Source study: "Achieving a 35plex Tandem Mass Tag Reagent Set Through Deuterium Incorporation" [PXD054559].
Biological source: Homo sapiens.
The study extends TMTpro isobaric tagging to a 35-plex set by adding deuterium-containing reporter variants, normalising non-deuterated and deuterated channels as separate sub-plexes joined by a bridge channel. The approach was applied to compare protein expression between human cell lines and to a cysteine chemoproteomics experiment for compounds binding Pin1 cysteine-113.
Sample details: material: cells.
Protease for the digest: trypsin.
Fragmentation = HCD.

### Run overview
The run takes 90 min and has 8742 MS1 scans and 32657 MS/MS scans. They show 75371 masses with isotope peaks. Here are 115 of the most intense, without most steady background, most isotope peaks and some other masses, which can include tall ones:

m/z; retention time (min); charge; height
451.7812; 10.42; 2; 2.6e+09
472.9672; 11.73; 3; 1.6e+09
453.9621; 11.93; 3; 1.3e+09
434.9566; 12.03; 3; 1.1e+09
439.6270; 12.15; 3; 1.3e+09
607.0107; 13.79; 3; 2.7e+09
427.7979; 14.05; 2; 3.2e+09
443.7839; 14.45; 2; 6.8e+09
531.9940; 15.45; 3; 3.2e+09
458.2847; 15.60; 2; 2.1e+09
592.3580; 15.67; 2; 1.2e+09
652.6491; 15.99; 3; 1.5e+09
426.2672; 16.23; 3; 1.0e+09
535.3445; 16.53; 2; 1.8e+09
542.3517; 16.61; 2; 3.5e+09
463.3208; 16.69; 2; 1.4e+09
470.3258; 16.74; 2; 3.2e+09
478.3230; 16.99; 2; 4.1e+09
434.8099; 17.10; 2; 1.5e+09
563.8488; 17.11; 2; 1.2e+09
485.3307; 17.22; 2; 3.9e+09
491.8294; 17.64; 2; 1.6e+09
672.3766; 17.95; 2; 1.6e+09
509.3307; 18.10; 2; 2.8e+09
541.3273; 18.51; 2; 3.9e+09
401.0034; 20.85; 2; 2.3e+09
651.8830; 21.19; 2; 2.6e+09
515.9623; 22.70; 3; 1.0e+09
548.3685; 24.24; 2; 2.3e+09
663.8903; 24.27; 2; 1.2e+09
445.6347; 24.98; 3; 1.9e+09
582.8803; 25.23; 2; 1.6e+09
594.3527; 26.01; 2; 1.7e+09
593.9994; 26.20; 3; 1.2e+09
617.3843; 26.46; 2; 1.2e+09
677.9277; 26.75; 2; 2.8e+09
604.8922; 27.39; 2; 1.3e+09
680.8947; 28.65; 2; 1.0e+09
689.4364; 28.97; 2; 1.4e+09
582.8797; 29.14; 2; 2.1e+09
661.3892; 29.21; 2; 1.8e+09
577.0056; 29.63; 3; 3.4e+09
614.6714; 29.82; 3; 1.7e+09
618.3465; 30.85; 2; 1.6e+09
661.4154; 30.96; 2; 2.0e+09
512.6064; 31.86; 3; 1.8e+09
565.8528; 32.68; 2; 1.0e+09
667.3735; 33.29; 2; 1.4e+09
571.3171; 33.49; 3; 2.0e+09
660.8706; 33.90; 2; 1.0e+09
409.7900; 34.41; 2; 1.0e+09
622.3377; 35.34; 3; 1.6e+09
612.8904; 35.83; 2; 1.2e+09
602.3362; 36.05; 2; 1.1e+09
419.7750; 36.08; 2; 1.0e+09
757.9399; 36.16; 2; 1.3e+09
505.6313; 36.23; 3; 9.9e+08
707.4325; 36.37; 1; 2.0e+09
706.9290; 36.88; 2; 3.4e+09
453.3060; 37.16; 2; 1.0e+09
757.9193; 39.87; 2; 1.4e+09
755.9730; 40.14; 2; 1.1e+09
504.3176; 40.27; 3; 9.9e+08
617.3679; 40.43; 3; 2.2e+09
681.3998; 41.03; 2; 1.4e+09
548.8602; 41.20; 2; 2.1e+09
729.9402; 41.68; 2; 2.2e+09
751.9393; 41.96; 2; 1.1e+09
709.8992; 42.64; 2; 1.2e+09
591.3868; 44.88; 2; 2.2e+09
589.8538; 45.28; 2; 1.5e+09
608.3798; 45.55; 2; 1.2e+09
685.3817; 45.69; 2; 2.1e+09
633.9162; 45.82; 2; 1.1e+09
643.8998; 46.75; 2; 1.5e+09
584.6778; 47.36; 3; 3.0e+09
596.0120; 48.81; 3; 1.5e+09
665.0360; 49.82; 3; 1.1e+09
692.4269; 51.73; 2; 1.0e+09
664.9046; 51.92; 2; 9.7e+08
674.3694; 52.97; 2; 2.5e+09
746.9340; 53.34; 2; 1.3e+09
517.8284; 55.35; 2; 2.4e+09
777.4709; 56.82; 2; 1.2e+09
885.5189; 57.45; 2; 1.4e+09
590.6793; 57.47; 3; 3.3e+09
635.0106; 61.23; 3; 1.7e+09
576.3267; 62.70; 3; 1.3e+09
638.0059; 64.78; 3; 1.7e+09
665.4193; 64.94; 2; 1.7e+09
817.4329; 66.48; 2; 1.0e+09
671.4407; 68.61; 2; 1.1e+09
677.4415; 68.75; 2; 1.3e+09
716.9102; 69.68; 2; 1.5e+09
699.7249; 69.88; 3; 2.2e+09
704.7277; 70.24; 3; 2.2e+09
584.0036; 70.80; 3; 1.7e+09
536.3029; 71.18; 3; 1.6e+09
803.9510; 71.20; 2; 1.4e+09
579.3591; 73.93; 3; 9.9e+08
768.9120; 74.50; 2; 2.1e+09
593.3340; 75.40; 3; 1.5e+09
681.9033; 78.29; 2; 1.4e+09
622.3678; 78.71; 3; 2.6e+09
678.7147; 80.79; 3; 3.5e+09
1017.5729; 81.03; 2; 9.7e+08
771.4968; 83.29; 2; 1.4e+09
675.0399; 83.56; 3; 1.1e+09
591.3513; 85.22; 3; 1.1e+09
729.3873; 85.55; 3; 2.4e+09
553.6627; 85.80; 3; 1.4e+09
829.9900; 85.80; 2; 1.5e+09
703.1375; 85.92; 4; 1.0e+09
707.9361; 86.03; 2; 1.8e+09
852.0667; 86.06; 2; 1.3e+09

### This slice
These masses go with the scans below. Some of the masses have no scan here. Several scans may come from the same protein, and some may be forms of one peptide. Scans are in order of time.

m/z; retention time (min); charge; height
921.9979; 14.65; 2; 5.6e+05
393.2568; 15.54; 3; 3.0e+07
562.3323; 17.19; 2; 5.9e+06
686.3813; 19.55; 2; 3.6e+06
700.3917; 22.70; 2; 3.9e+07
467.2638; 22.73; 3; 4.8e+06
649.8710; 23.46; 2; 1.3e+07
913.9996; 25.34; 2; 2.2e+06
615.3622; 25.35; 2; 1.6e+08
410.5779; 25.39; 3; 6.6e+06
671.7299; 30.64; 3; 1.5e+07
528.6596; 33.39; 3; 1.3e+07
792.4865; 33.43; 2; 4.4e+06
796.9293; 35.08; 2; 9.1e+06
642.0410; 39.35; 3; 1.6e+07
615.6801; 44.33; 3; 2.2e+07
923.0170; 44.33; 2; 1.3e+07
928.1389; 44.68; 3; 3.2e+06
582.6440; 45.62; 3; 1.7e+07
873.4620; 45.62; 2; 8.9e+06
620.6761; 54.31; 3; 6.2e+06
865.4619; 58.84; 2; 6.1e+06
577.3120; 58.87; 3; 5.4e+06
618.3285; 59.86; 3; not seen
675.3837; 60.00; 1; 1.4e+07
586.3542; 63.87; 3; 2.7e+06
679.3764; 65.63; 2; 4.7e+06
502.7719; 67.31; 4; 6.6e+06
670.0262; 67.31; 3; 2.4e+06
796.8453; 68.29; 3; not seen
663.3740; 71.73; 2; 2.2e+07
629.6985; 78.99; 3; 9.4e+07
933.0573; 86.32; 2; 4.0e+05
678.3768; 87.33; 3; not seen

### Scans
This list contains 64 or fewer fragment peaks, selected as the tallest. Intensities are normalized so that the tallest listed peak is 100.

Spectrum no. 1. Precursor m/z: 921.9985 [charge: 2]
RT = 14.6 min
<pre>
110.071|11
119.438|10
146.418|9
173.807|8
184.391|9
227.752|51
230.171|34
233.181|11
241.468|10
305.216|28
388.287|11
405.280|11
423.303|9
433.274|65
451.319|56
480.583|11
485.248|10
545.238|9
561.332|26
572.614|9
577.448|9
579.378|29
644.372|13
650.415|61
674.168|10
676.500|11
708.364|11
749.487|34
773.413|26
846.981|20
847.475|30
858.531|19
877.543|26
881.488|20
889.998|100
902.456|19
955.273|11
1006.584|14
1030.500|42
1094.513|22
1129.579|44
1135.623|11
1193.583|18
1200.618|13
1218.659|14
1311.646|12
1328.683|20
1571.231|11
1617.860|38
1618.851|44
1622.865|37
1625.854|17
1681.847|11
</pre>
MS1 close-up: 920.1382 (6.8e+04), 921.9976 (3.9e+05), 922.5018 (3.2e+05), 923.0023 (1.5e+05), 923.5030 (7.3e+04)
Assignments: 451.32: y1; 579.38: y2; 650.42: y3; 749.49: y4; 877.54: y5; 1006.58: y6; 1135.62: y7; 433.27: b1; 561.33: b2; 708.36: b3; 1094.51: b6; 1193.58: b7; 1218.66: y8-CH4SO; 644.37: b3-CH4SO; 773.41: b4-CH4SO; 902.46: b5-CH4SO; 1129.58: b7-CH4SO; 1200.62: b8-CH4SO; 1328.68: b9-CH4SO; 405.28: a1; 890.00: parent-CH4SO^2; 305.22: tag ion
Sequence: (+304.21)-QQM(+15.99)EEQVAQK(+304.21) (99%)
Source protein: Switch-associated protein 70 (SWAP70, Q9UH65)

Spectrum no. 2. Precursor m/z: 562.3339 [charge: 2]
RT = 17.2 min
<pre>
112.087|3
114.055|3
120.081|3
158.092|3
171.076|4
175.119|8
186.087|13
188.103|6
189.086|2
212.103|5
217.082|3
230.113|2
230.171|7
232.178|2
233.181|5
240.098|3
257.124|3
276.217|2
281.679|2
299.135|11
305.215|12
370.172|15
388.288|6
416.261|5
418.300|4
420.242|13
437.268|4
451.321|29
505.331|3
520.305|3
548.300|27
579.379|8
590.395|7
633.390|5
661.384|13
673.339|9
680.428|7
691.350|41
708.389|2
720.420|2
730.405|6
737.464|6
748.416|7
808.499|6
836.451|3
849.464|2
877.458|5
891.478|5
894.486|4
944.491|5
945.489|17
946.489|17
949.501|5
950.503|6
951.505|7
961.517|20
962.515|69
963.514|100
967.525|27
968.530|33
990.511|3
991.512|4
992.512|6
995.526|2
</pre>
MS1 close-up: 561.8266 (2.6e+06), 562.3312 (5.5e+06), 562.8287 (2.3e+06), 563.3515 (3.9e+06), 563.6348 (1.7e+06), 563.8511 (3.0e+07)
Assignments: 451.32: y1; 114.06: b1; 171.08: b2; 299.14: b3; 370.17: b4; 673.34: b6; 590.40: y2-NH3; 737.46: y3-NH3; 808.50: y4-NH3; 112.09: imm R-NH3; 120.08: imm F; 305.22: tag ion
Sequence: (+42.01)-AGQAFRK(+304.21) (90%)
Source protein: 10 kDa heat shock protein, mitochondrial (HSPE1, P61604)

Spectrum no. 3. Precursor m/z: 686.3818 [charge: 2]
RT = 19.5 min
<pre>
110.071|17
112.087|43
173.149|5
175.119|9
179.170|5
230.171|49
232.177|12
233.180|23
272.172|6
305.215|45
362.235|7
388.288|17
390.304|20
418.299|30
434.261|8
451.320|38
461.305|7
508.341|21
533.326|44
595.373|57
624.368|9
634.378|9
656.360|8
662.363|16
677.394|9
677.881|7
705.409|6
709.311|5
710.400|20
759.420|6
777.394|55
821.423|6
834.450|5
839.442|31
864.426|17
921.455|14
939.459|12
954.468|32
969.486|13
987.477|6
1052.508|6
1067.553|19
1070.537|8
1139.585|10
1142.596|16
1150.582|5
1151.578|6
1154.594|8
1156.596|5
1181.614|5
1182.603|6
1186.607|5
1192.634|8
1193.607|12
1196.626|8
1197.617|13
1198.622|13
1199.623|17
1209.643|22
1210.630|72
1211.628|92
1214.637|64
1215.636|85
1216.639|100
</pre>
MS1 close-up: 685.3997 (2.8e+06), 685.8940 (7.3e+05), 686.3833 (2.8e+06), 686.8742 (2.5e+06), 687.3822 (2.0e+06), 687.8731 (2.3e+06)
Assignments: 451.32: y1; 508.34: y2; 595.37: y3; 710.40: y4; 839.44: y5; 954.47: y6; 418.30: b1; 533.33: b2; 662.36: b3; 777.39: b4; 864.43: b5; 921.46: b6; 390.30: a1; 634.38: a3; 305.22: tag ion
Sequence: (+304.21)-LDEDSGK(+304.21) (99%)
Source protein: Oxysterol-binding protein-related protein 2 (OSBPL2, Q9H1P3)

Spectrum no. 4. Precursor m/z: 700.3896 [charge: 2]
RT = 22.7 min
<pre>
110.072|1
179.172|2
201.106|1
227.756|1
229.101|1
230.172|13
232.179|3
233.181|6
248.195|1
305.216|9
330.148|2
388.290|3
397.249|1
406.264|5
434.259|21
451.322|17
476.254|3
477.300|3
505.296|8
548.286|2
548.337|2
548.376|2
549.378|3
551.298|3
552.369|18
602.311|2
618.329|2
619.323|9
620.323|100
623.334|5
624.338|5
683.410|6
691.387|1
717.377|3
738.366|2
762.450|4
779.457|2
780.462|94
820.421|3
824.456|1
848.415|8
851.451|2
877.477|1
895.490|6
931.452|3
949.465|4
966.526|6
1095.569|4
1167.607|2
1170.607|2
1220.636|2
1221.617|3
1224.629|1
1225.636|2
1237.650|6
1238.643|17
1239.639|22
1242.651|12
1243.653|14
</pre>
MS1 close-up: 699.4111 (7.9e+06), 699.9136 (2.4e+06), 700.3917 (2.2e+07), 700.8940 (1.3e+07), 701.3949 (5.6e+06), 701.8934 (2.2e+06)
Assignments: 451.32: y1; 552.37: y2; 683.41: y3; 780.46: y4; 895.49: y5; 966.53: y6; 434.26: b1; 505.30: b2; 620.32: b3; 717.38: b4; 848.42: b5; 949.47: b6; 762.45: y4-H2O; 877.48: y5-H2O; 602.31: b3-H2O; 931.45: b6-H2O; 406.26: a1; 477.30: a2; 820.42: a5; 691.39: parent-H2O^2; 201.11: PM-CO internal; 229.10: PM internal; 330.15: PMT internal; 305.22: tag ion
Sequence: (+304.21)-EADPMTK(+304.21) (99%)
Source protein: Synaptobrevin homolog YKT6 (YKT6, O15498)

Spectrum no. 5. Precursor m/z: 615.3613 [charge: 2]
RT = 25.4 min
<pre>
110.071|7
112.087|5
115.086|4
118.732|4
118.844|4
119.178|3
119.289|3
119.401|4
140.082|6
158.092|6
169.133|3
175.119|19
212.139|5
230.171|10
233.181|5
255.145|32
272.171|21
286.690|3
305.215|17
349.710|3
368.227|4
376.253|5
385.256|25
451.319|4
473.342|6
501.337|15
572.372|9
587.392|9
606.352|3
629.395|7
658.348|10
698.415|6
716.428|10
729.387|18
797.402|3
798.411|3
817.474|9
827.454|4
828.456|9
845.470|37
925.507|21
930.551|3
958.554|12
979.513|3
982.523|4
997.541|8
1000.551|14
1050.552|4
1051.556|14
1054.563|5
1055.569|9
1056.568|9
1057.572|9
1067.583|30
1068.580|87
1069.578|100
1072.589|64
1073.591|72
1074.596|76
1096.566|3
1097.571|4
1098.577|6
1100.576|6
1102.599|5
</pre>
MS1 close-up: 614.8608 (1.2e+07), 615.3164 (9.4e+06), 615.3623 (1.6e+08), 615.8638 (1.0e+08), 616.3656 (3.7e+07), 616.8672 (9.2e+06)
Assignments: 175.12: y1; 272.17: y2; 385.26: y3; 658.35: y6; 729.39: y7; 828.46: y8; 501.34: b2; 572.37: b3; 629.40: b4; 716.43: b5; 845.47: b6; 958.55: b7; 158.09: y1-NH3; 255.15: y2-NH3; 368.23: y3-NH3; 698.42: b5-H2O; 827.45: b6-H2O; 473.34: a2; 817.47: a6; 930.55: a7; 606.35: parent-H2O^2; 112.09: imm R-NH3; 305.22: tag ion
Sequence: (+304.21)-PVAGSELPR (99%)
Source protein: Thymidylate synthase (TYMS, P04818)

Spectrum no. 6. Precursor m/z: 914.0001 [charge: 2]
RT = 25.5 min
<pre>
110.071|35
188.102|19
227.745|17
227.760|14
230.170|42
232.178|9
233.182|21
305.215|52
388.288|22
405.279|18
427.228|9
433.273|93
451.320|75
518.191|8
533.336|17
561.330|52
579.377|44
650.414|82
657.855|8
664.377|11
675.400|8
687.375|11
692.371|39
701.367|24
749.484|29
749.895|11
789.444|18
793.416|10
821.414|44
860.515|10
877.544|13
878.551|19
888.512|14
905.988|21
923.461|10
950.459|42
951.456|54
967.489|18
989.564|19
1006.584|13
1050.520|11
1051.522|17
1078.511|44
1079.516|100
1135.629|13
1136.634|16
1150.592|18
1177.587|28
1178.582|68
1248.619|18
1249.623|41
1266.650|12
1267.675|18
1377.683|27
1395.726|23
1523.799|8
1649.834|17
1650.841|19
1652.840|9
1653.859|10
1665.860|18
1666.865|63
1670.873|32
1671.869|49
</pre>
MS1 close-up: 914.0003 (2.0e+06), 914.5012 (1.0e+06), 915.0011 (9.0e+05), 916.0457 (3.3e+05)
Against scan 1, the neutral mass is about 16.00 Da lighter. Recurring here: that scan's b2, y1, y2, y3, y4, y5, y6 and y7. Shifted by that mass: scan 1's b3 to 692.37, b6 to 1078.51, b7 to 1177.59.
Assignments: 451.32: y1; 579.38: y2; 650.41: y3; 749.48: y4; 877.54: y5; 1006.58: y6; 1135.63: y7; 1266.65: y8; 433.27: b1; 561.33: b2; 692.37: b3; 821.41: b4; 950.46: b5; 1078.51: b6; 1177.59: b7; 1248.62: b8; 860.52: y5-NH3; 989.56: y6-NH3; 1377.68: y9-NH3; 405.28: a1; 533.34: a2; 664.38: a3; 793.42: a4; 1050.52: a6; 427.23: QVAQ internal; 518.19: QMEE internal; 305.22: tag ion; 1136.63: y7 13C
Sequence: (+304.21)-QQMEEQVAQK(+304.21) (99%)
Source protein: Switch-associated protein 70 (SWAP70, Q9UH65)

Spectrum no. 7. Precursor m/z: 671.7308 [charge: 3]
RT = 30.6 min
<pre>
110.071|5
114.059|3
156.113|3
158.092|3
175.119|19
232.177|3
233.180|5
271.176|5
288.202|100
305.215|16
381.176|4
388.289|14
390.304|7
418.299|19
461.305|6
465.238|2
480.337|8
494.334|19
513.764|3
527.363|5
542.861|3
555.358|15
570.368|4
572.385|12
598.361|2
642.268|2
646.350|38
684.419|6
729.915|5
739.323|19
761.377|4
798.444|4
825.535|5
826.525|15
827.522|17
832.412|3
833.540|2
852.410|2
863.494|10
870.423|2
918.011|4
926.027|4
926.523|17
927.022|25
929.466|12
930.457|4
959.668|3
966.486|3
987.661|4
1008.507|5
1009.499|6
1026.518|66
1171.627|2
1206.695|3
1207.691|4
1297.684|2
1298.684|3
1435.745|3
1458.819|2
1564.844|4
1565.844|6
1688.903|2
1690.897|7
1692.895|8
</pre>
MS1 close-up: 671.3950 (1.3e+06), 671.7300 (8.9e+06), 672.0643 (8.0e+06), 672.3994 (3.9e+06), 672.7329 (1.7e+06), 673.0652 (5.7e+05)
Assignments: 175.12: y1; 288.20: y2; 646.35: y6; 761.38: y7; 832.41: y8; 929.47: y9; 465.24: y9^2; 1026.52: y10; 513.76: y10^2; 1458.82: y11; 729.92: y11^2; 798.44: y12^2; 418.30: b1; 555.36: b2; 987.66: b3; 494.33: b3^2; 542.86: b4^2; 684.42: b7^2; 863.49: b11^2; 158.09: y1-NH3; 271.18: y2-NH3; 1008.51: y10-H2O; 1009.50: y10-NH3; 390.30: a1; 527.36: a2; 959.67: a3; 381.18: PPAD internal; 570.37: HK(+304.21) internal; 110.07: imm H; 305.22: tag ion
Sequence: (+304.21)-LHK(+304.21)PPADSGVDLR (99%)
Source protein: Monocarboxylate transporter 4 (SLC16A3, O15427)

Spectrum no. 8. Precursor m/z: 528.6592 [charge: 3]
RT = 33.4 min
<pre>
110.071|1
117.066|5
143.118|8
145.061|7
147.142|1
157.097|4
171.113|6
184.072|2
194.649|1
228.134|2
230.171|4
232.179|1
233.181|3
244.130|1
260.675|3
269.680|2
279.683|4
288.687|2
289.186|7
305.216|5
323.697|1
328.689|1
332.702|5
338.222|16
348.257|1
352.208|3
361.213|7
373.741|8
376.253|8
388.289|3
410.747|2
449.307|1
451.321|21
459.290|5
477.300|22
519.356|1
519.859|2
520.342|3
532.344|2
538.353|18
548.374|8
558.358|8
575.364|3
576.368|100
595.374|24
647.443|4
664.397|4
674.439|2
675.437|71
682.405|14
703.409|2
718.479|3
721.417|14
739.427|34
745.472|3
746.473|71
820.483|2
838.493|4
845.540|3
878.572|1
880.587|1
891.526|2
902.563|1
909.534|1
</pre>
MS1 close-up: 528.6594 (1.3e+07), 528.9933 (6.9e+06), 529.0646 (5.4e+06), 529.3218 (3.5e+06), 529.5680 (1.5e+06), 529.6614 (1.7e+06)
Assignments: 451.32: y1; 538.35: y2; 269.68: y2^2; 595.37: y3; 682.41: y4; 739.43: y5; 838.49: y6; 909.53: y7; 376.25: b1; 477.30: b2; 576.37: b3; 675.44: b4; 746.47: b5; 845.54: b6; 902.56: b7; 520.34: y2-H2O; 260.68: y2-H2O^2; 289.19: y3-H2O^2; 664.40: y4-H2O; 332.70: y4-H2O^2; 721.42: y5-H2O; 361.21: y5-H2O^2; 820.48: y6-H2O; 410.75: y6-H2O^2; 891.53: y7-H2O; 459.29: b2-H2O; 558.36: b3-H2O; 348.26: a1; 449.31: a2; 548.37: a3; 647.44: a4; 718.48: a5; 117.07: GS-CO internal; 143.12: VA-CO internal; 145.06: GS internal; 157.10: VG internal; 171.11: VA internal; 228.13: AVG internal; 244.13: VGS internal; 305.22: tag ion
Sequence: (+304.21)-ATVVAVGSGSK(+304.21) (99%)
Source protein: 10 kDa heat shock protein, mitochondrial (HSPE1, P61604)

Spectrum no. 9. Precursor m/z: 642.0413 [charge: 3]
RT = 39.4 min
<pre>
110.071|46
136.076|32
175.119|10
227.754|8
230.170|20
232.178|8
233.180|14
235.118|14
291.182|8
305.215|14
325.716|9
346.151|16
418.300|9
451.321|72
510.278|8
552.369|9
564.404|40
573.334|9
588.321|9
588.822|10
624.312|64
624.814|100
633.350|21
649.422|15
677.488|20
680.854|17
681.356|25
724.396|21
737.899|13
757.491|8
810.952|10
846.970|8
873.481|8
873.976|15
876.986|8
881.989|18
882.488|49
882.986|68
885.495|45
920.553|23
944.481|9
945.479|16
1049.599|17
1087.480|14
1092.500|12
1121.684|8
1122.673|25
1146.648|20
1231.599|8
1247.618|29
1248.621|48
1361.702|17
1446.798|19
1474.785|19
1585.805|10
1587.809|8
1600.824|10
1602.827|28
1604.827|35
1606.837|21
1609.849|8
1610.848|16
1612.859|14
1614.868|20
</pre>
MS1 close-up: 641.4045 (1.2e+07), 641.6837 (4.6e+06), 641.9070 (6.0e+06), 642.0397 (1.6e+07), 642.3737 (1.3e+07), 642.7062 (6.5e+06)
Assignments: 451.32: y1; 564.40: y2; 677.49: y3; 1247.62: b8; 624.31: b8^2; 680.85: b9^2; 573.33: b2-NH3; 305.22: tag ion; 681.36: b9^2 13C
Sequence: (+304.21)-ERLEGENDLLK(+304.21) (90%)
Source protein: Calcium-binding and coiled-coil domain-containing protein 2 (CALCOCO2, Q13137)

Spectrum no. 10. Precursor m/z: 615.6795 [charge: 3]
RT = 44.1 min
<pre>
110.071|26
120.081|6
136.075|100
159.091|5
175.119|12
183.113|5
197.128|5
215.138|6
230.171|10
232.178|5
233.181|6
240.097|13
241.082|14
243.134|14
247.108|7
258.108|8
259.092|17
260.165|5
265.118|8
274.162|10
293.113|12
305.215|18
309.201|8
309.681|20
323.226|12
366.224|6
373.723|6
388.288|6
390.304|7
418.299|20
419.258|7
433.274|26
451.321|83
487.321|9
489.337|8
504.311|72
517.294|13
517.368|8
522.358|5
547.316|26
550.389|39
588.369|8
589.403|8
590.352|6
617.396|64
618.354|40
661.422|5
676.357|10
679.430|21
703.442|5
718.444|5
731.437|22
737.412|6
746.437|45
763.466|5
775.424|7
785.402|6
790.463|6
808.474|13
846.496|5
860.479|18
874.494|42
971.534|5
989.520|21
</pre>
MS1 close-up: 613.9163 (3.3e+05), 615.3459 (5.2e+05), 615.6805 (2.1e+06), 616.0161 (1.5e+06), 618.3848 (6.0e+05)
Assignments: 451.32: y1; 550.39: y2; 679.43: y3; 808.47: y4; 971.53: y5; 433.27: b1; 504.31: b2; 617.40: b3; 746.44: b4; 874.49: b5; 661.42: y3-H2O; 790.46: y4-H2O; 589.40: a3; 718.44: a4; 846.50: a5; 215.14: LE-CO internal; 240.10: EQ-H2O internal; 241.08: EE-H2O internal; 243.13: LE internal; 258.11: EQ internal; 259.09: EE internal; 265.12: YE-CO internal; 293.11: YE internal; 136.08: imm Y; 305.22: tag ion
Sequence: (+304.21)-QALEQYEEVK(+304.21) (99%)
Source protein: Switch-associated protein 70 (SWAP70, Q9UH65)

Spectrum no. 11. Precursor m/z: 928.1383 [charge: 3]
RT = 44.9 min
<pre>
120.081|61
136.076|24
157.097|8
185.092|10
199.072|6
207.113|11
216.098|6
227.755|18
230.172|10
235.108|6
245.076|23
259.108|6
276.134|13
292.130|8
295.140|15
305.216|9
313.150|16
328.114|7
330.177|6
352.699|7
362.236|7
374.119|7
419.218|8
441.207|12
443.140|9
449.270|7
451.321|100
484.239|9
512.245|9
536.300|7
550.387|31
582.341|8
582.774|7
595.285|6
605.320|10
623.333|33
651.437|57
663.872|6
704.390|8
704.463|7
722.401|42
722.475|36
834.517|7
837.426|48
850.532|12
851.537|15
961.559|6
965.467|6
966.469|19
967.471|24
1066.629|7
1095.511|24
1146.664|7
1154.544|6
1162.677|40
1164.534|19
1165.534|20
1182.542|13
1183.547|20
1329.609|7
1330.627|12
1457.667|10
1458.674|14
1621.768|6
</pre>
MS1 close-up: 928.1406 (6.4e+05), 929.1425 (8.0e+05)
Assignments: 451.32: y1; 550.39: y2; 651.44: y3; 722.48: y4; 850.53: y5; 1162.68: y8; 362.24: b1; 449.27: b2; 536.30: b3; 623.33: b4; 722.40: b5; 837.43: b6; 966.47: b7; 1095.51: b8; 1182.54: b9; 1329.61: b10; 1457.67: b11; 704.46: y4-H2O; 961.56: y6-NH3; 605.32: b4-H2O; 704.39: b5-H2O; 1164.53: b9-H2O; 1154.54: a9; 157.10: PS-CO internal; 185.09: PS internal; 207.11: SF-CO internal; 216.10: SQ internal; 235.11: SF internal; 245.08: DE internal; 276.13: FQ internal; 292.13: QY internal; 295.14: PSQ-H2O internal; 313.15: PSQ internal; 374.12: DEE internal; 441.21: PSQQ internal; 512.25: PSQQA internal; 120.08: imm F; 136.08: imm Y; 305.22: tag ion; 1165.53: b9-H2O 13C; 1458.67: b11 13C
Sequence: (+304.21)-GSSSVDEESFQYPSQQATVK(+304.21) (99%)
Source protein: HMG domain-containing protein 4 (HMGXB4, Q9UGU5)

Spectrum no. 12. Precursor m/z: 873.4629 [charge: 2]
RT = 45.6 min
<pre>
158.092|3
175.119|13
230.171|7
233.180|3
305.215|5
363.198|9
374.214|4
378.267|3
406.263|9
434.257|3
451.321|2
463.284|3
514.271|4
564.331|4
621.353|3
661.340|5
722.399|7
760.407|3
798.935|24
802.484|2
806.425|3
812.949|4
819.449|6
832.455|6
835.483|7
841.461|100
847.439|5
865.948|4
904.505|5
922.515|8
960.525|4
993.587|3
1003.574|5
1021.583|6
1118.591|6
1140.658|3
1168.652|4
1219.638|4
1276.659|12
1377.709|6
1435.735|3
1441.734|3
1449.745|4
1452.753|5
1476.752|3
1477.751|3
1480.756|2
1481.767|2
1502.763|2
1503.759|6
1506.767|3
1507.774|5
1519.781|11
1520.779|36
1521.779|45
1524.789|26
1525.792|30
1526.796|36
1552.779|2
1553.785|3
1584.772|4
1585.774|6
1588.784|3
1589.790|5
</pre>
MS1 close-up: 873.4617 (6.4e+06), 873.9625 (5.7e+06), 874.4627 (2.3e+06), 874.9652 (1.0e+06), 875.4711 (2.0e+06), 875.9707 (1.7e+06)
Assignments: 175.12: y1; 374.21: y3; 406.26: b1; 463.28: b2; 564.33: b3; 621.35: b4; 722.40: b5; 835.48: b6; 922.52: b7; 1021.58: b8; 1168.65: b9; 158.09: y1-NH3; 514.27: y5-CH4SO; 661.34: y6-CH4SO; 760.41: y7-CH4SO; 847.44: y8-CH4SO; 960.53: y9-CH4SO; 1118.59: y11-CH4SO; 1219.64: y12-CH4SO; 1276.66: y13-CH4SO; 904.51: b7-H2O; 1003.57: b8-H2O; 1553.79: b13-H2O; 378.27: a1; 993.59: a8; 1140.66: a9; 841.46: parent-CH4SO^2; 305.22: tag ion
Sequence: (+304.21)-TGTGTLSVFGM(+15.99)QAR (99%)
Source protein: Thymidylate synthase (TYMS, P04818)

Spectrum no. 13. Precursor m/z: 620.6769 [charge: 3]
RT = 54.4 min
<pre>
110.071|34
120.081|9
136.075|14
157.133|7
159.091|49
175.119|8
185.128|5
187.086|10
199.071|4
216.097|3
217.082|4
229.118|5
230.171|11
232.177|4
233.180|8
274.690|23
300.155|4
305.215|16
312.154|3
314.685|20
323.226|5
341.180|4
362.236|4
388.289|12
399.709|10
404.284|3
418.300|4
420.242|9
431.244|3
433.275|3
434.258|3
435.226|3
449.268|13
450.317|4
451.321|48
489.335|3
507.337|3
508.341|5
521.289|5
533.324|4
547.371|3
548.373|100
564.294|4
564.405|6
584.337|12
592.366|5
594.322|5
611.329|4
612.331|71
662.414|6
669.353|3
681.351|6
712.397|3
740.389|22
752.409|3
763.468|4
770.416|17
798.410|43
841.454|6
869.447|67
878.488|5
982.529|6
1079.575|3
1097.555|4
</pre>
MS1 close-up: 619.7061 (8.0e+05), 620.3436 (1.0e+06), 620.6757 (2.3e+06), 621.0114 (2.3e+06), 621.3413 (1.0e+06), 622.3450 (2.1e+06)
Assignments: 451.32: y1; 548.37: y2; 274.69: y2^2; 662.41: y3; 763.47: y4; 878.49: y5; 362.24: b1; 449.27: b2; 612.33: b3; 798.41: b4; 869.45: b5; 982.53: b6; 1097.56: b7; 594.32: b3-H2O; 584.34: a3; 770.42: a4; 841.45: a5; 157.13: AI-CO internal; 185.13: AI internal; 199.07: DT-H2O internal; 216.10: TN internal; 217.08: DT internal; 229.12: ID internal; 300.16: AID internal; 136.08: imm Y; 159.09: imm W; 305.22: tag ion
Sequence: (+304.21)-GSYWAIDTNPK(+304.21) (99%)
Source protein: Forkhead box protein J3 (FOXJ3, Q9UPW0)

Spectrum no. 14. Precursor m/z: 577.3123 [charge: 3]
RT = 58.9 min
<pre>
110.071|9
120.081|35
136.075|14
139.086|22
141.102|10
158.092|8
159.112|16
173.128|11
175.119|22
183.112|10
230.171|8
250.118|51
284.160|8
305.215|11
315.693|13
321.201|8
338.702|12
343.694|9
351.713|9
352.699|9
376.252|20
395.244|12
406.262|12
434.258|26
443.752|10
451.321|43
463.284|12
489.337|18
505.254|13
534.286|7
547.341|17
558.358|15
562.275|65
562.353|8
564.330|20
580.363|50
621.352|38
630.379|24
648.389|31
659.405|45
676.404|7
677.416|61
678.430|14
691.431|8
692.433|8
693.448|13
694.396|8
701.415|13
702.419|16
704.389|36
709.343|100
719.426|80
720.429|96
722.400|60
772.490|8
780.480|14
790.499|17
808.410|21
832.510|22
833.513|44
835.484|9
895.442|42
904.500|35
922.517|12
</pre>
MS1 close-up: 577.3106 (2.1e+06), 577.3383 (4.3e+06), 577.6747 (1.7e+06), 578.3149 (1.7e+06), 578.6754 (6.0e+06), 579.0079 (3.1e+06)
Relative to scan 12, the neutral mass is about 16.00 Da lighter. The peaks in common include that scan's b1, b2, b3, b4, b5, b6, b7 and y1.
Assignments: 175.12: y1; 505.25: y4; 562.28: y5; 709.34: y6; 808.41: y7; 895.44: y8; 406.26: b1; 463.28: b2; 564.33: b3; 621.35: b4; 722.40: b5; 835.48: b6; 922.52: b7; 158.09: y1-NH3; 704.39: b5-H2O; 904.50: b7-H2O; 120.08: imm F; 305.22: tag ion
Sequence: (+304.21)-TGTGTLSVFGMQAR (99%)
Source protein: Thymidylate synthase (TYMS, P04818)

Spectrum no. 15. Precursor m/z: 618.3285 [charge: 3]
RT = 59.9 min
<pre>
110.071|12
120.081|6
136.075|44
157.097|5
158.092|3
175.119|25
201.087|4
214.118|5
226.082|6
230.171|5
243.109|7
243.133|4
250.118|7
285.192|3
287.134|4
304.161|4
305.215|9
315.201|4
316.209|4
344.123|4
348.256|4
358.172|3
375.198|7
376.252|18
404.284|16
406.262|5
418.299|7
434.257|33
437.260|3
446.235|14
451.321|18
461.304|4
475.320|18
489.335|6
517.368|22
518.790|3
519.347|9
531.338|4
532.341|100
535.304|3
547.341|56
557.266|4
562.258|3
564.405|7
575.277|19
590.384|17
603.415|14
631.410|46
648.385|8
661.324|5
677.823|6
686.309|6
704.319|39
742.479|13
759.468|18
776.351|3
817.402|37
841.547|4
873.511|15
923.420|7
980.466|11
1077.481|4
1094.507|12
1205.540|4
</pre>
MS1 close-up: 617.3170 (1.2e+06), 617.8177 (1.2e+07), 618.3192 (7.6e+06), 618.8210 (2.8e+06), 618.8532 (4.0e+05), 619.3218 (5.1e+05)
Assignments: 175.12: y1; 304.16: y2; 375.20: y3; 446.24: y4; 575.28: y5; 704.32: y6; 817.40: y7; 980.47: y8; 1094.51: y9; 661.32: y11^2; 376.25: b1; 475.32: b2; 532.34: b3; 631.41: b4; 759.47: b5; 873.51: b6; 158.09: y1-NH3; 287.13: y2-NH3; 358.17: y3-NH3; 557.27: y5-H2O; 686.31: y6-H2O; 1077.48: y9-NH3; 1205.54: y10-NH3; 348.26: a1; 603.42: a4; 157.10: VG internal; 201.09: EA internal; 243.11: QN internal; 243.13: LE internal; 136.08: imm Y; 305.22: tag ion
Sequence: (+304.21)-AVGVQNYLEEAAER (99%)
Source protein: tRNA pseudouridine synthase-like 1 (PUSL1, Q8N0Z8)

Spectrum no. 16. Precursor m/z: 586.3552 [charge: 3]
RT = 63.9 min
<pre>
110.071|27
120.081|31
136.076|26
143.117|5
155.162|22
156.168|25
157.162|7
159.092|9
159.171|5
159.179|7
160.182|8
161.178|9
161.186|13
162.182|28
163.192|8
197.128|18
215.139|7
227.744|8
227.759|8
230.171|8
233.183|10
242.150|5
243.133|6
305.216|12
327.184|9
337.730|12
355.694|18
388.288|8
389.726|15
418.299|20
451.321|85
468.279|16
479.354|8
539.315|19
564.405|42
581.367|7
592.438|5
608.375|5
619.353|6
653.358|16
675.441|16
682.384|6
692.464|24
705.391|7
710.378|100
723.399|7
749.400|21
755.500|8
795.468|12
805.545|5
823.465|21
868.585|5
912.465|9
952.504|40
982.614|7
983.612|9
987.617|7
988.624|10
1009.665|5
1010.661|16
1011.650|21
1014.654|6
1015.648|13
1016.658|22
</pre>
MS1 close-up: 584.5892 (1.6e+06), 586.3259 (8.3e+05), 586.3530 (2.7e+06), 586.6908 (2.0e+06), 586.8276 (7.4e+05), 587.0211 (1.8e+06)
Assignments: 451.32: y1; 564.41: y2; 692.46: y3; 805.55: y4; 468.28: b1; 539.32: b2; 653.36: b3; 710.38: b4; 823.47: b5; 952.50: b6; 675.44: y3-NH3; 682.38: a4; 795.47: a5; 215.14: IE-CO internal; 242.15: IQ internal; 243.13: IE internal; 136.08: imm Y; 305.22: tag ion
Sequence: (+304.21)-YANGIEIQLK(+304.21) (99%)
Source protein: Adhesion G-protein coupled receptor F1 (ADGRF1, Q5T601)

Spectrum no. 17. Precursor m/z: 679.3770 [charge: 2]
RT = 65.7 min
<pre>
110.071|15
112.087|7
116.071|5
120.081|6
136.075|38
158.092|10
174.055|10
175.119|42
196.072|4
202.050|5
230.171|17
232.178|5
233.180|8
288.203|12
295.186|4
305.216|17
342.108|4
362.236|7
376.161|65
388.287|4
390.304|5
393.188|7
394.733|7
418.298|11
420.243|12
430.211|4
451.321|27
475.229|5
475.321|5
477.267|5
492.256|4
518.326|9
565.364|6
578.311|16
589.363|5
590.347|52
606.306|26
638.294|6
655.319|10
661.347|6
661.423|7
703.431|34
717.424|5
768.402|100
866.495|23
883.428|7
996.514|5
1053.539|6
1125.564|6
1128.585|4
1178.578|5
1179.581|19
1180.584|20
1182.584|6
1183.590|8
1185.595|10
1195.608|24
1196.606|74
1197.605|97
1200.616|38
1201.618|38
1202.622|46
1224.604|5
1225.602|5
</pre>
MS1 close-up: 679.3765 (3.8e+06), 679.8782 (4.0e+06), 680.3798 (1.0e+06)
Assignments: 175.12: y1; 393.19: y2; 492.26: y3; 655.32: y4; 768.40: y5; 883.43: y6; 996.51: y7; 362.24: b1; 475.32: b2; 590.35: b3; 703.43: b4; 866.50: b5; 158.09: y1-NH3; 376.16: y2-NH3; 475.23: y3-NH3; 638.29: y4-NH3; 112.09: imm R-NH3; 136.08: imm Y; 305.22: tag ion
Sequence: (+304.21)-GLDIYVW(+31.99)R (90%)
Source protein: Protein flightless-1 homolog (FLII, Q13045)

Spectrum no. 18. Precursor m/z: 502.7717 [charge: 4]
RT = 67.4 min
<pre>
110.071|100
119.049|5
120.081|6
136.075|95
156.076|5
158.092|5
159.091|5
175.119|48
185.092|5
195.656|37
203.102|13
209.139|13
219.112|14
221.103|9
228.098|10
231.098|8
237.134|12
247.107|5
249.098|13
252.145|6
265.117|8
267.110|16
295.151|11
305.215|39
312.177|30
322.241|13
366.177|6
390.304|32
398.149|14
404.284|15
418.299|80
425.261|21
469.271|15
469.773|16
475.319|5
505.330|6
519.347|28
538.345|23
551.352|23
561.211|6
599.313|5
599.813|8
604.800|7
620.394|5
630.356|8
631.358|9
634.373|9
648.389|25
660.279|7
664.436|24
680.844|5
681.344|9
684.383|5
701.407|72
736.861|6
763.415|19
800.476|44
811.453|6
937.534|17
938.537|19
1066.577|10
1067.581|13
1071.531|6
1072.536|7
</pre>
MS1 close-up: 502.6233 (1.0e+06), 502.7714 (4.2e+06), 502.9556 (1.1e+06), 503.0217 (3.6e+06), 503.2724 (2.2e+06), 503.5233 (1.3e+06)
Assignments: 175.12: y1; 312.18: y2; 425.26: y3; 538.35: y4; 701.41: y5; 800.48: y6; 937.53: y7; 469.27: y7^2; 1066.58: y8; 599.31: y9^2; 680.84: y10^2; 418.30: b1; 519.35: b2; 648.39: b3; 811.45: b4; 1071.53: b6; 604.80: b7^2; 158.09: y1-NH3; 295.15: y2-NH3; 684.38: y5-NH3; 390.30: a1; 620.39: a3; 203.10: TE-CO internal; 209.14: HV-CO internal; 231.10: TE internal; 237.13: HV internal; 249.10: EH-H2O internal; 267.11: EH internal; 366.18: EHV internal; 398.15: MEH internal; 561.21: YMEH internal; 110.07: imm H; 136.08: imm Y; 305.22: tag ion; 469.77: y7^2 13C; 938.54: y7 13C; 1067.58: y8 13C; 1072.54: b6 13C
Sequence: (+304.21)-ITEYMEHVYLIHR (99%)
Source protein: Oxysterol-binding protein-related protein 2 (OSBPL2, Q9H1P3)

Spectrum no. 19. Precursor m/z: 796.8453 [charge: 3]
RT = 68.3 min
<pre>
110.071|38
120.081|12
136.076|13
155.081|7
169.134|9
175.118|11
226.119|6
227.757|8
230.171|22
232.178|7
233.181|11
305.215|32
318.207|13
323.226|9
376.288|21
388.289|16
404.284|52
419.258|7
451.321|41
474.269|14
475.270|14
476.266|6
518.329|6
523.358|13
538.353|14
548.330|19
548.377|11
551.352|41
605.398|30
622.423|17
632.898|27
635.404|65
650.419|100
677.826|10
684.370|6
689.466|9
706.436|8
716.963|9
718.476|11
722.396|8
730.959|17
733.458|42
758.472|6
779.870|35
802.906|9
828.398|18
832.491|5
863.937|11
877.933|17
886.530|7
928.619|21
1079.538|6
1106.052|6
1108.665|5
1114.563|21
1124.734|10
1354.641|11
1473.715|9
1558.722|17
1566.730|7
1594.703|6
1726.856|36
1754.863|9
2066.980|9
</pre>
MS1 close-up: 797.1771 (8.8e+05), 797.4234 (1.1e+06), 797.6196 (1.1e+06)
Assignments: 451.32: y1; 548.38: y2; 605.40: y3; 718.48: y4; 928.62: y6; 1124.73: y8; 419.26: b1; 518.33: b2; 832.49: b5; 632.90: b6^2; 730.96: b8^2; 305.22: tag ion
Sequence: (+304.21)-NVSNLK(+304.21)PVPLIGPK(+304.21) (99%)
Source protein: Saccharopine dehydrogenase-like oxidoreductase (SCCPDH, Q8NBX0)

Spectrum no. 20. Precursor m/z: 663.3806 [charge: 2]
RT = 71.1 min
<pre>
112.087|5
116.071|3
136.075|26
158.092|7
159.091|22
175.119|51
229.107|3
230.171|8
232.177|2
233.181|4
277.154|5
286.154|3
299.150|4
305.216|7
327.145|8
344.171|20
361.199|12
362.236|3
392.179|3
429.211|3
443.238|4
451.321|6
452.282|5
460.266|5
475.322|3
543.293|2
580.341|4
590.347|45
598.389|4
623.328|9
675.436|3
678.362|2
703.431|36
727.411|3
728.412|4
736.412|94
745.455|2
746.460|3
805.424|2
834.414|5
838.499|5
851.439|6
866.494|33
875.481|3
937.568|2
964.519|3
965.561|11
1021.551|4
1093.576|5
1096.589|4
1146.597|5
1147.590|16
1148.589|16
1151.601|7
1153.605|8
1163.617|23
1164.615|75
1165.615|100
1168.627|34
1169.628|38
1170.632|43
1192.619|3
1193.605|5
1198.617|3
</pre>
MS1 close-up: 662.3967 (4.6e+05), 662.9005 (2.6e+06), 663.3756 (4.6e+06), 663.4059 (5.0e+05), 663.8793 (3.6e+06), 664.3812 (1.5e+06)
Against scan 17, the neutral mass is about 31.99 Da lighter. The peaks in common include scan 17's b1, b2, b3, b4, b5 and y1. Shifted by that mass: scan 17's y2 to 361.20, y3 to 460.27, y4 to 623.33, y5 to 736.41, y6 to 851.44.
Assignments: 175.12: y1; 361.20: y2; 460.27: y3; 623.33: y4; 736.41: y5; 851.44: y6; 964.52: y7; 362.24: b1; 475.32: b2; 590.35: b3; 703.43: b4; 866.49: b5; 965.56: b6; 158.09: y1-NH3; 344.17: y2-NH3; 443.24: y3-NH3; 834.41: y6-NH3; 675.44: a4; 838.50: a5; 937.57: a6; 277.15: IY internal; 286.15: VW internal; 392.18: DIY internal; 112.09: imm R-NH3; 136.08: imm Y; 159.09: imm W; 305.22: tag ion
Sequence: (+304.21)-GLDIYVWR (99%)
Source protein: Protein flightless-1 homolog (FLII, Q13045)

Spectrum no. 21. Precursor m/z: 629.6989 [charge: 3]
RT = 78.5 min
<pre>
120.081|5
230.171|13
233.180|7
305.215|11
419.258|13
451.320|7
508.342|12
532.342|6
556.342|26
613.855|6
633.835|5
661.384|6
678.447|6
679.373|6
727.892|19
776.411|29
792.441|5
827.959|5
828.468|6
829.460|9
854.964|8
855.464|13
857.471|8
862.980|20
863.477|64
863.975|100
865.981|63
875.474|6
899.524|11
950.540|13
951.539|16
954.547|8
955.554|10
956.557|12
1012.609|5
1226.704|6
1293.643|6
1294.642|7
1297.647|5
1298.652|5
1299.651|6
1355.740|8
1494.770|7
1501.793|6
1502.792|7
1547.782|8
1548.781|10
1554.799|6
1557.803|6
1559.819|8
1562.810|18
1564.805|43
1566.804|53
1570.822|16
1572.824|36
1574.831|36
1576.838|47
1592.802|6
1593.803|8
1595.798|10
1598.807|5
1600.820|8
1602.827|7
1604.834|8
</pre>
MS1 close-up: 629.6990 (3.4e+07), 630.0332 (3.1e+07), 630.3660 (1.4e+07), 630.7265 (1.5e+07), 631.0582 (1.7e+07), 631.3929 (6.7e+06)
Assignments: -
Sequence: no confident match

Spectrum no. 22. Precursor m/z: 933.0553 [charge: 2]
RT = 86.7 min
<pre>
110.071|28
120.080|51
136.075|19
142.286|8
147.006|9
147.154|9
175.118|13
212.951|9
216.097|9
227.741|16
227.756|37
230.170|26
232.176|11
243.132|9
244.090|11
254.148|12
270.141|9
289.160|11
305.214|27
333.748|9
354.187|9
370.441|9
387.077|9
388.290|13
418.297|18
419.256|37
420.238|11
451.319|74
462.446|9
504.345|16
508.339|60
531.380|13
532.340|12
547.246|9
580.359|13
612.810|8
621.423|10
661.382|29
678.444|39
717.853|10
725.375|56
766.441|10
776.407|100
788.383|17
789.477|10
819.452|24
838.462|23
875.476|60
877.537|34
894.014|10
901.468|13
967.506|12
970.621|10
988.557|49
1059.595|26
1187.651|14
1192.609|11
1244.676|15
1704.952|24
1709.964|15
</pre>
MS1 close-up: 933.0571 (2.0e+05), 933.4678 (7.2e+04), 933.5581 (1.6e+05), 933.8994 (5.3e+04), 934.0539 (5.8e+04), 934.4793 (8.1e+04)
Assignments: 451.32: y1; 508.34: y2; 621.42: y3; 678.44: y4; 877.54: y6; 419.26: b1; 532.34: b2; 661.38: b3; 776.41: b4; 875.48: b5; 988.56: b6; 1059.60: b7; 1187.65: b8; 1244.68: b9; 789.48: y5-NH3; 504.35: a2; 243.13: IE internal; 305.21: tag ion
Sequence: (+304.21)-NIEDVIAQGIGK(+304.21) (99%)
Source protein: Large ribosomal subunit protein P2 (RPLP2, P05387)

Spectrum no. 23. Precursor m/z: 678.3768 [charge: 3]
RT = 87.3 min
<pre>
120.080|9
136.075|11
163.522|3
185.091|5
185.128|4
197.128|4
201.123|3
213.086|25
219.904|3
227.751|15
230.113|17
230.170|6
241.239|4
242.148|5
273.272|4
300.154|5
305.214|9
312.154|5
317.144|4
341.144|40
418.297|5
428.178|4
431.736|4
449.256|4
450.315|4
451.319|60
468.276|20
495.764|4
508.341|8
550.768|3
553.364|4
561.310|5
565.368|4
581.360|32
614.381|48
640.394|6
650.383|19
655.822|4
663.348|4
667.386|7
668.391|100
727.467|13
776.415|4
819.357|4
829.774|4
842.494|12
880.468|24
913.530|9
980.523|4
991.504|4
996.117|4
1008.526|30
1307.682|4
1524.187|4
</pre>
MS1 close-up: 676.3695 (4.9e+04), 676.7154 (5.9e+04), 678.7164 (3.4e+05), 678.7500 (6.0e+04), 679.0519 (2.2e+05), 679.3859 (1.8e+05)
Assignments: -
Sequence: unidentified

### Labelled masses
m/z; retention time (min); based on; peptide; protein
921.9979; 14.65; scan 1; (+304.21)-QQM(+15.99)EEQVAQK(+304.21); SWAP70
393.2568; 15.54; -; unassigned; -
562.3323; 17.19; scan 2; (+42.01)-AGQAFRK(+304.21); HSPE1
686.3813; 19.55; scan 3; (+304.21)-LDEDSGK(+304.21); OSBPL2
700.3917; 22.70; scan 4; (+304.21)-EADPMTK(+304.21); YKT6
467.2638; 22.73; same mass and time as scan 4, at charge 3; (+304.21)-EADPMTK(+304.21); YKT6
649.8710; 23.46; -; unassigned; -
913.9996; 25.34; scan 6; (+304.21)-QQMEEQVAQK(+304.21); SWAP70
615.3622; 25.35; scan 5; (+304.21)-PVAGSELPR; TYMS
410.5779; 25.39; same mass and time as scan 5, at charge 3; (+304.21)-PVAGSELPR; TYMS
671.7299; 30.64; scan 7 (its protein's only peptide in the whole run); (+304.21)-LHK(+304.21)PPADSGVDLR; SLC16A3 (rests on one peptide)
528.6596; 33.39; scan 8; (+304.21)-ATVVAVGSGSK(+304.21); HSPE1
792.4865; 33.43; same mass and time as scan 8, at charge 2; (+304.21)-ATVVAVGSGSK(+304.21); HSPE1
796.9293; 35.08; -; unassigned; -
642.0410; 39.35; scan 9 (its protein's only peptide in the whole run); (+304.21)-ERLEGENDLLK(+304.21); CALCOCO2 (rests on one peptide)
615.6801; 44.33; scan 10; (+304.21)-QALEQYEEVK(+304.21); SWAP70
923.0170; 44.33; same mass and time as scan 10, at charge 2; (+304.21)-QALEQYEEVK(+304.21); SWAP70
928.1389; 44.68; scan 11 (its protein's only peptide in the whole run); (+304.21)-GSSSVDEESFQYPSQQATVK(+304.21); HMGXB4 (rests on one peptide)
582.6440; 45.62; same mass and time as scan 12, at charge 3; (+304.21)-TGTGTLSVFGM(+15.99)QAR; TYMS
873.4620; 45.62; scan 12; (+304.21)-TGTGTLSVFGM(+15.99)QAR; TYMS
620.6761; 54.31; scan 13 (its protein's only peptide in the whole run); (+304.21)-GSYWAIDTNPK(+304.21); FOXJ3 (rests on one peptide)
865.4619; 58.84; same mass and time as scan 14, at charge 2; (+304.21)-TGTGTLSVFGMQAR; TYMS
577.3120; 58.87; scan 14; (+304.21)-TGTGTLSVFGMQAR; TYMS
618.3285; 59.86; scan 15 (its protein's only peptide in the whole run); (+304.21)-AVGVQNYLEEAAER; PUSL1 (rests on one peptide)
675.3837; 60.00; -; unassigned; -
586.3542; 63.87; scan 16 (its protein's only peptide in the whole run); (+304.21)-YANGIEIQLK(+304.21); ADGRF1 (rests on one peptide)
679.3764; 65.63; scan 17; (+304.21)-GLDIYVW(+31.99)R; FLII
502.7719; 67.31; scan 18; (+304.21)-ITEYMEHVYLIHR; OSBPL2
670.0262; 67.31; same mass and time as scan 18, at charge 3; (+304.21)-ITEYMEHVYLIHR; OSBPL2
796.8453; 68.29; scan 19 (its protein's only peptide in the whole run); (+304.21)-NVSNLK(+304.21)PVPLIGPK(+304.21); SCCPDH (rests on one peptide)
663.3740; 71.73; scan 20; (+304.21)-GLDIYVWR; FLII
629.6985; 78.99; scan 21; unassigned; -
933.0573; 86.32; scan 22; (+304.21)-NIEDVIAQGIGK(+304.21); RPLP2
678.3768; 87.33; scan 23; unassigned; -

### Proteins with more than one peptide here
- Scans 1, 6 and 10: 2 peptides of Switch-associated protein 70 (SWAP70, Q9UH65). These scans cover residues 399-408 and 512-521 of its 585 residues.
- Scans 2 and 8: 2 peptides of 10 kDa heat shock protein, mitochondrial (HSPE1, P61604). These scans cover residues 2-8 and 44-54 of its 102 residues.
- Scans 3 and 18: 2 peptides of Oxysterol-binding protein-related protein 2 (OSBPL2, Q9H1P3). These scans cover residues 107-119 and 332-338 of its 480 residues.
- Scans 5, 12 and 14: 2 peptides of Thymidylate synthase (TYMS, P04818). These scans cover residues 2-10 and 51-64 of its 313 residues.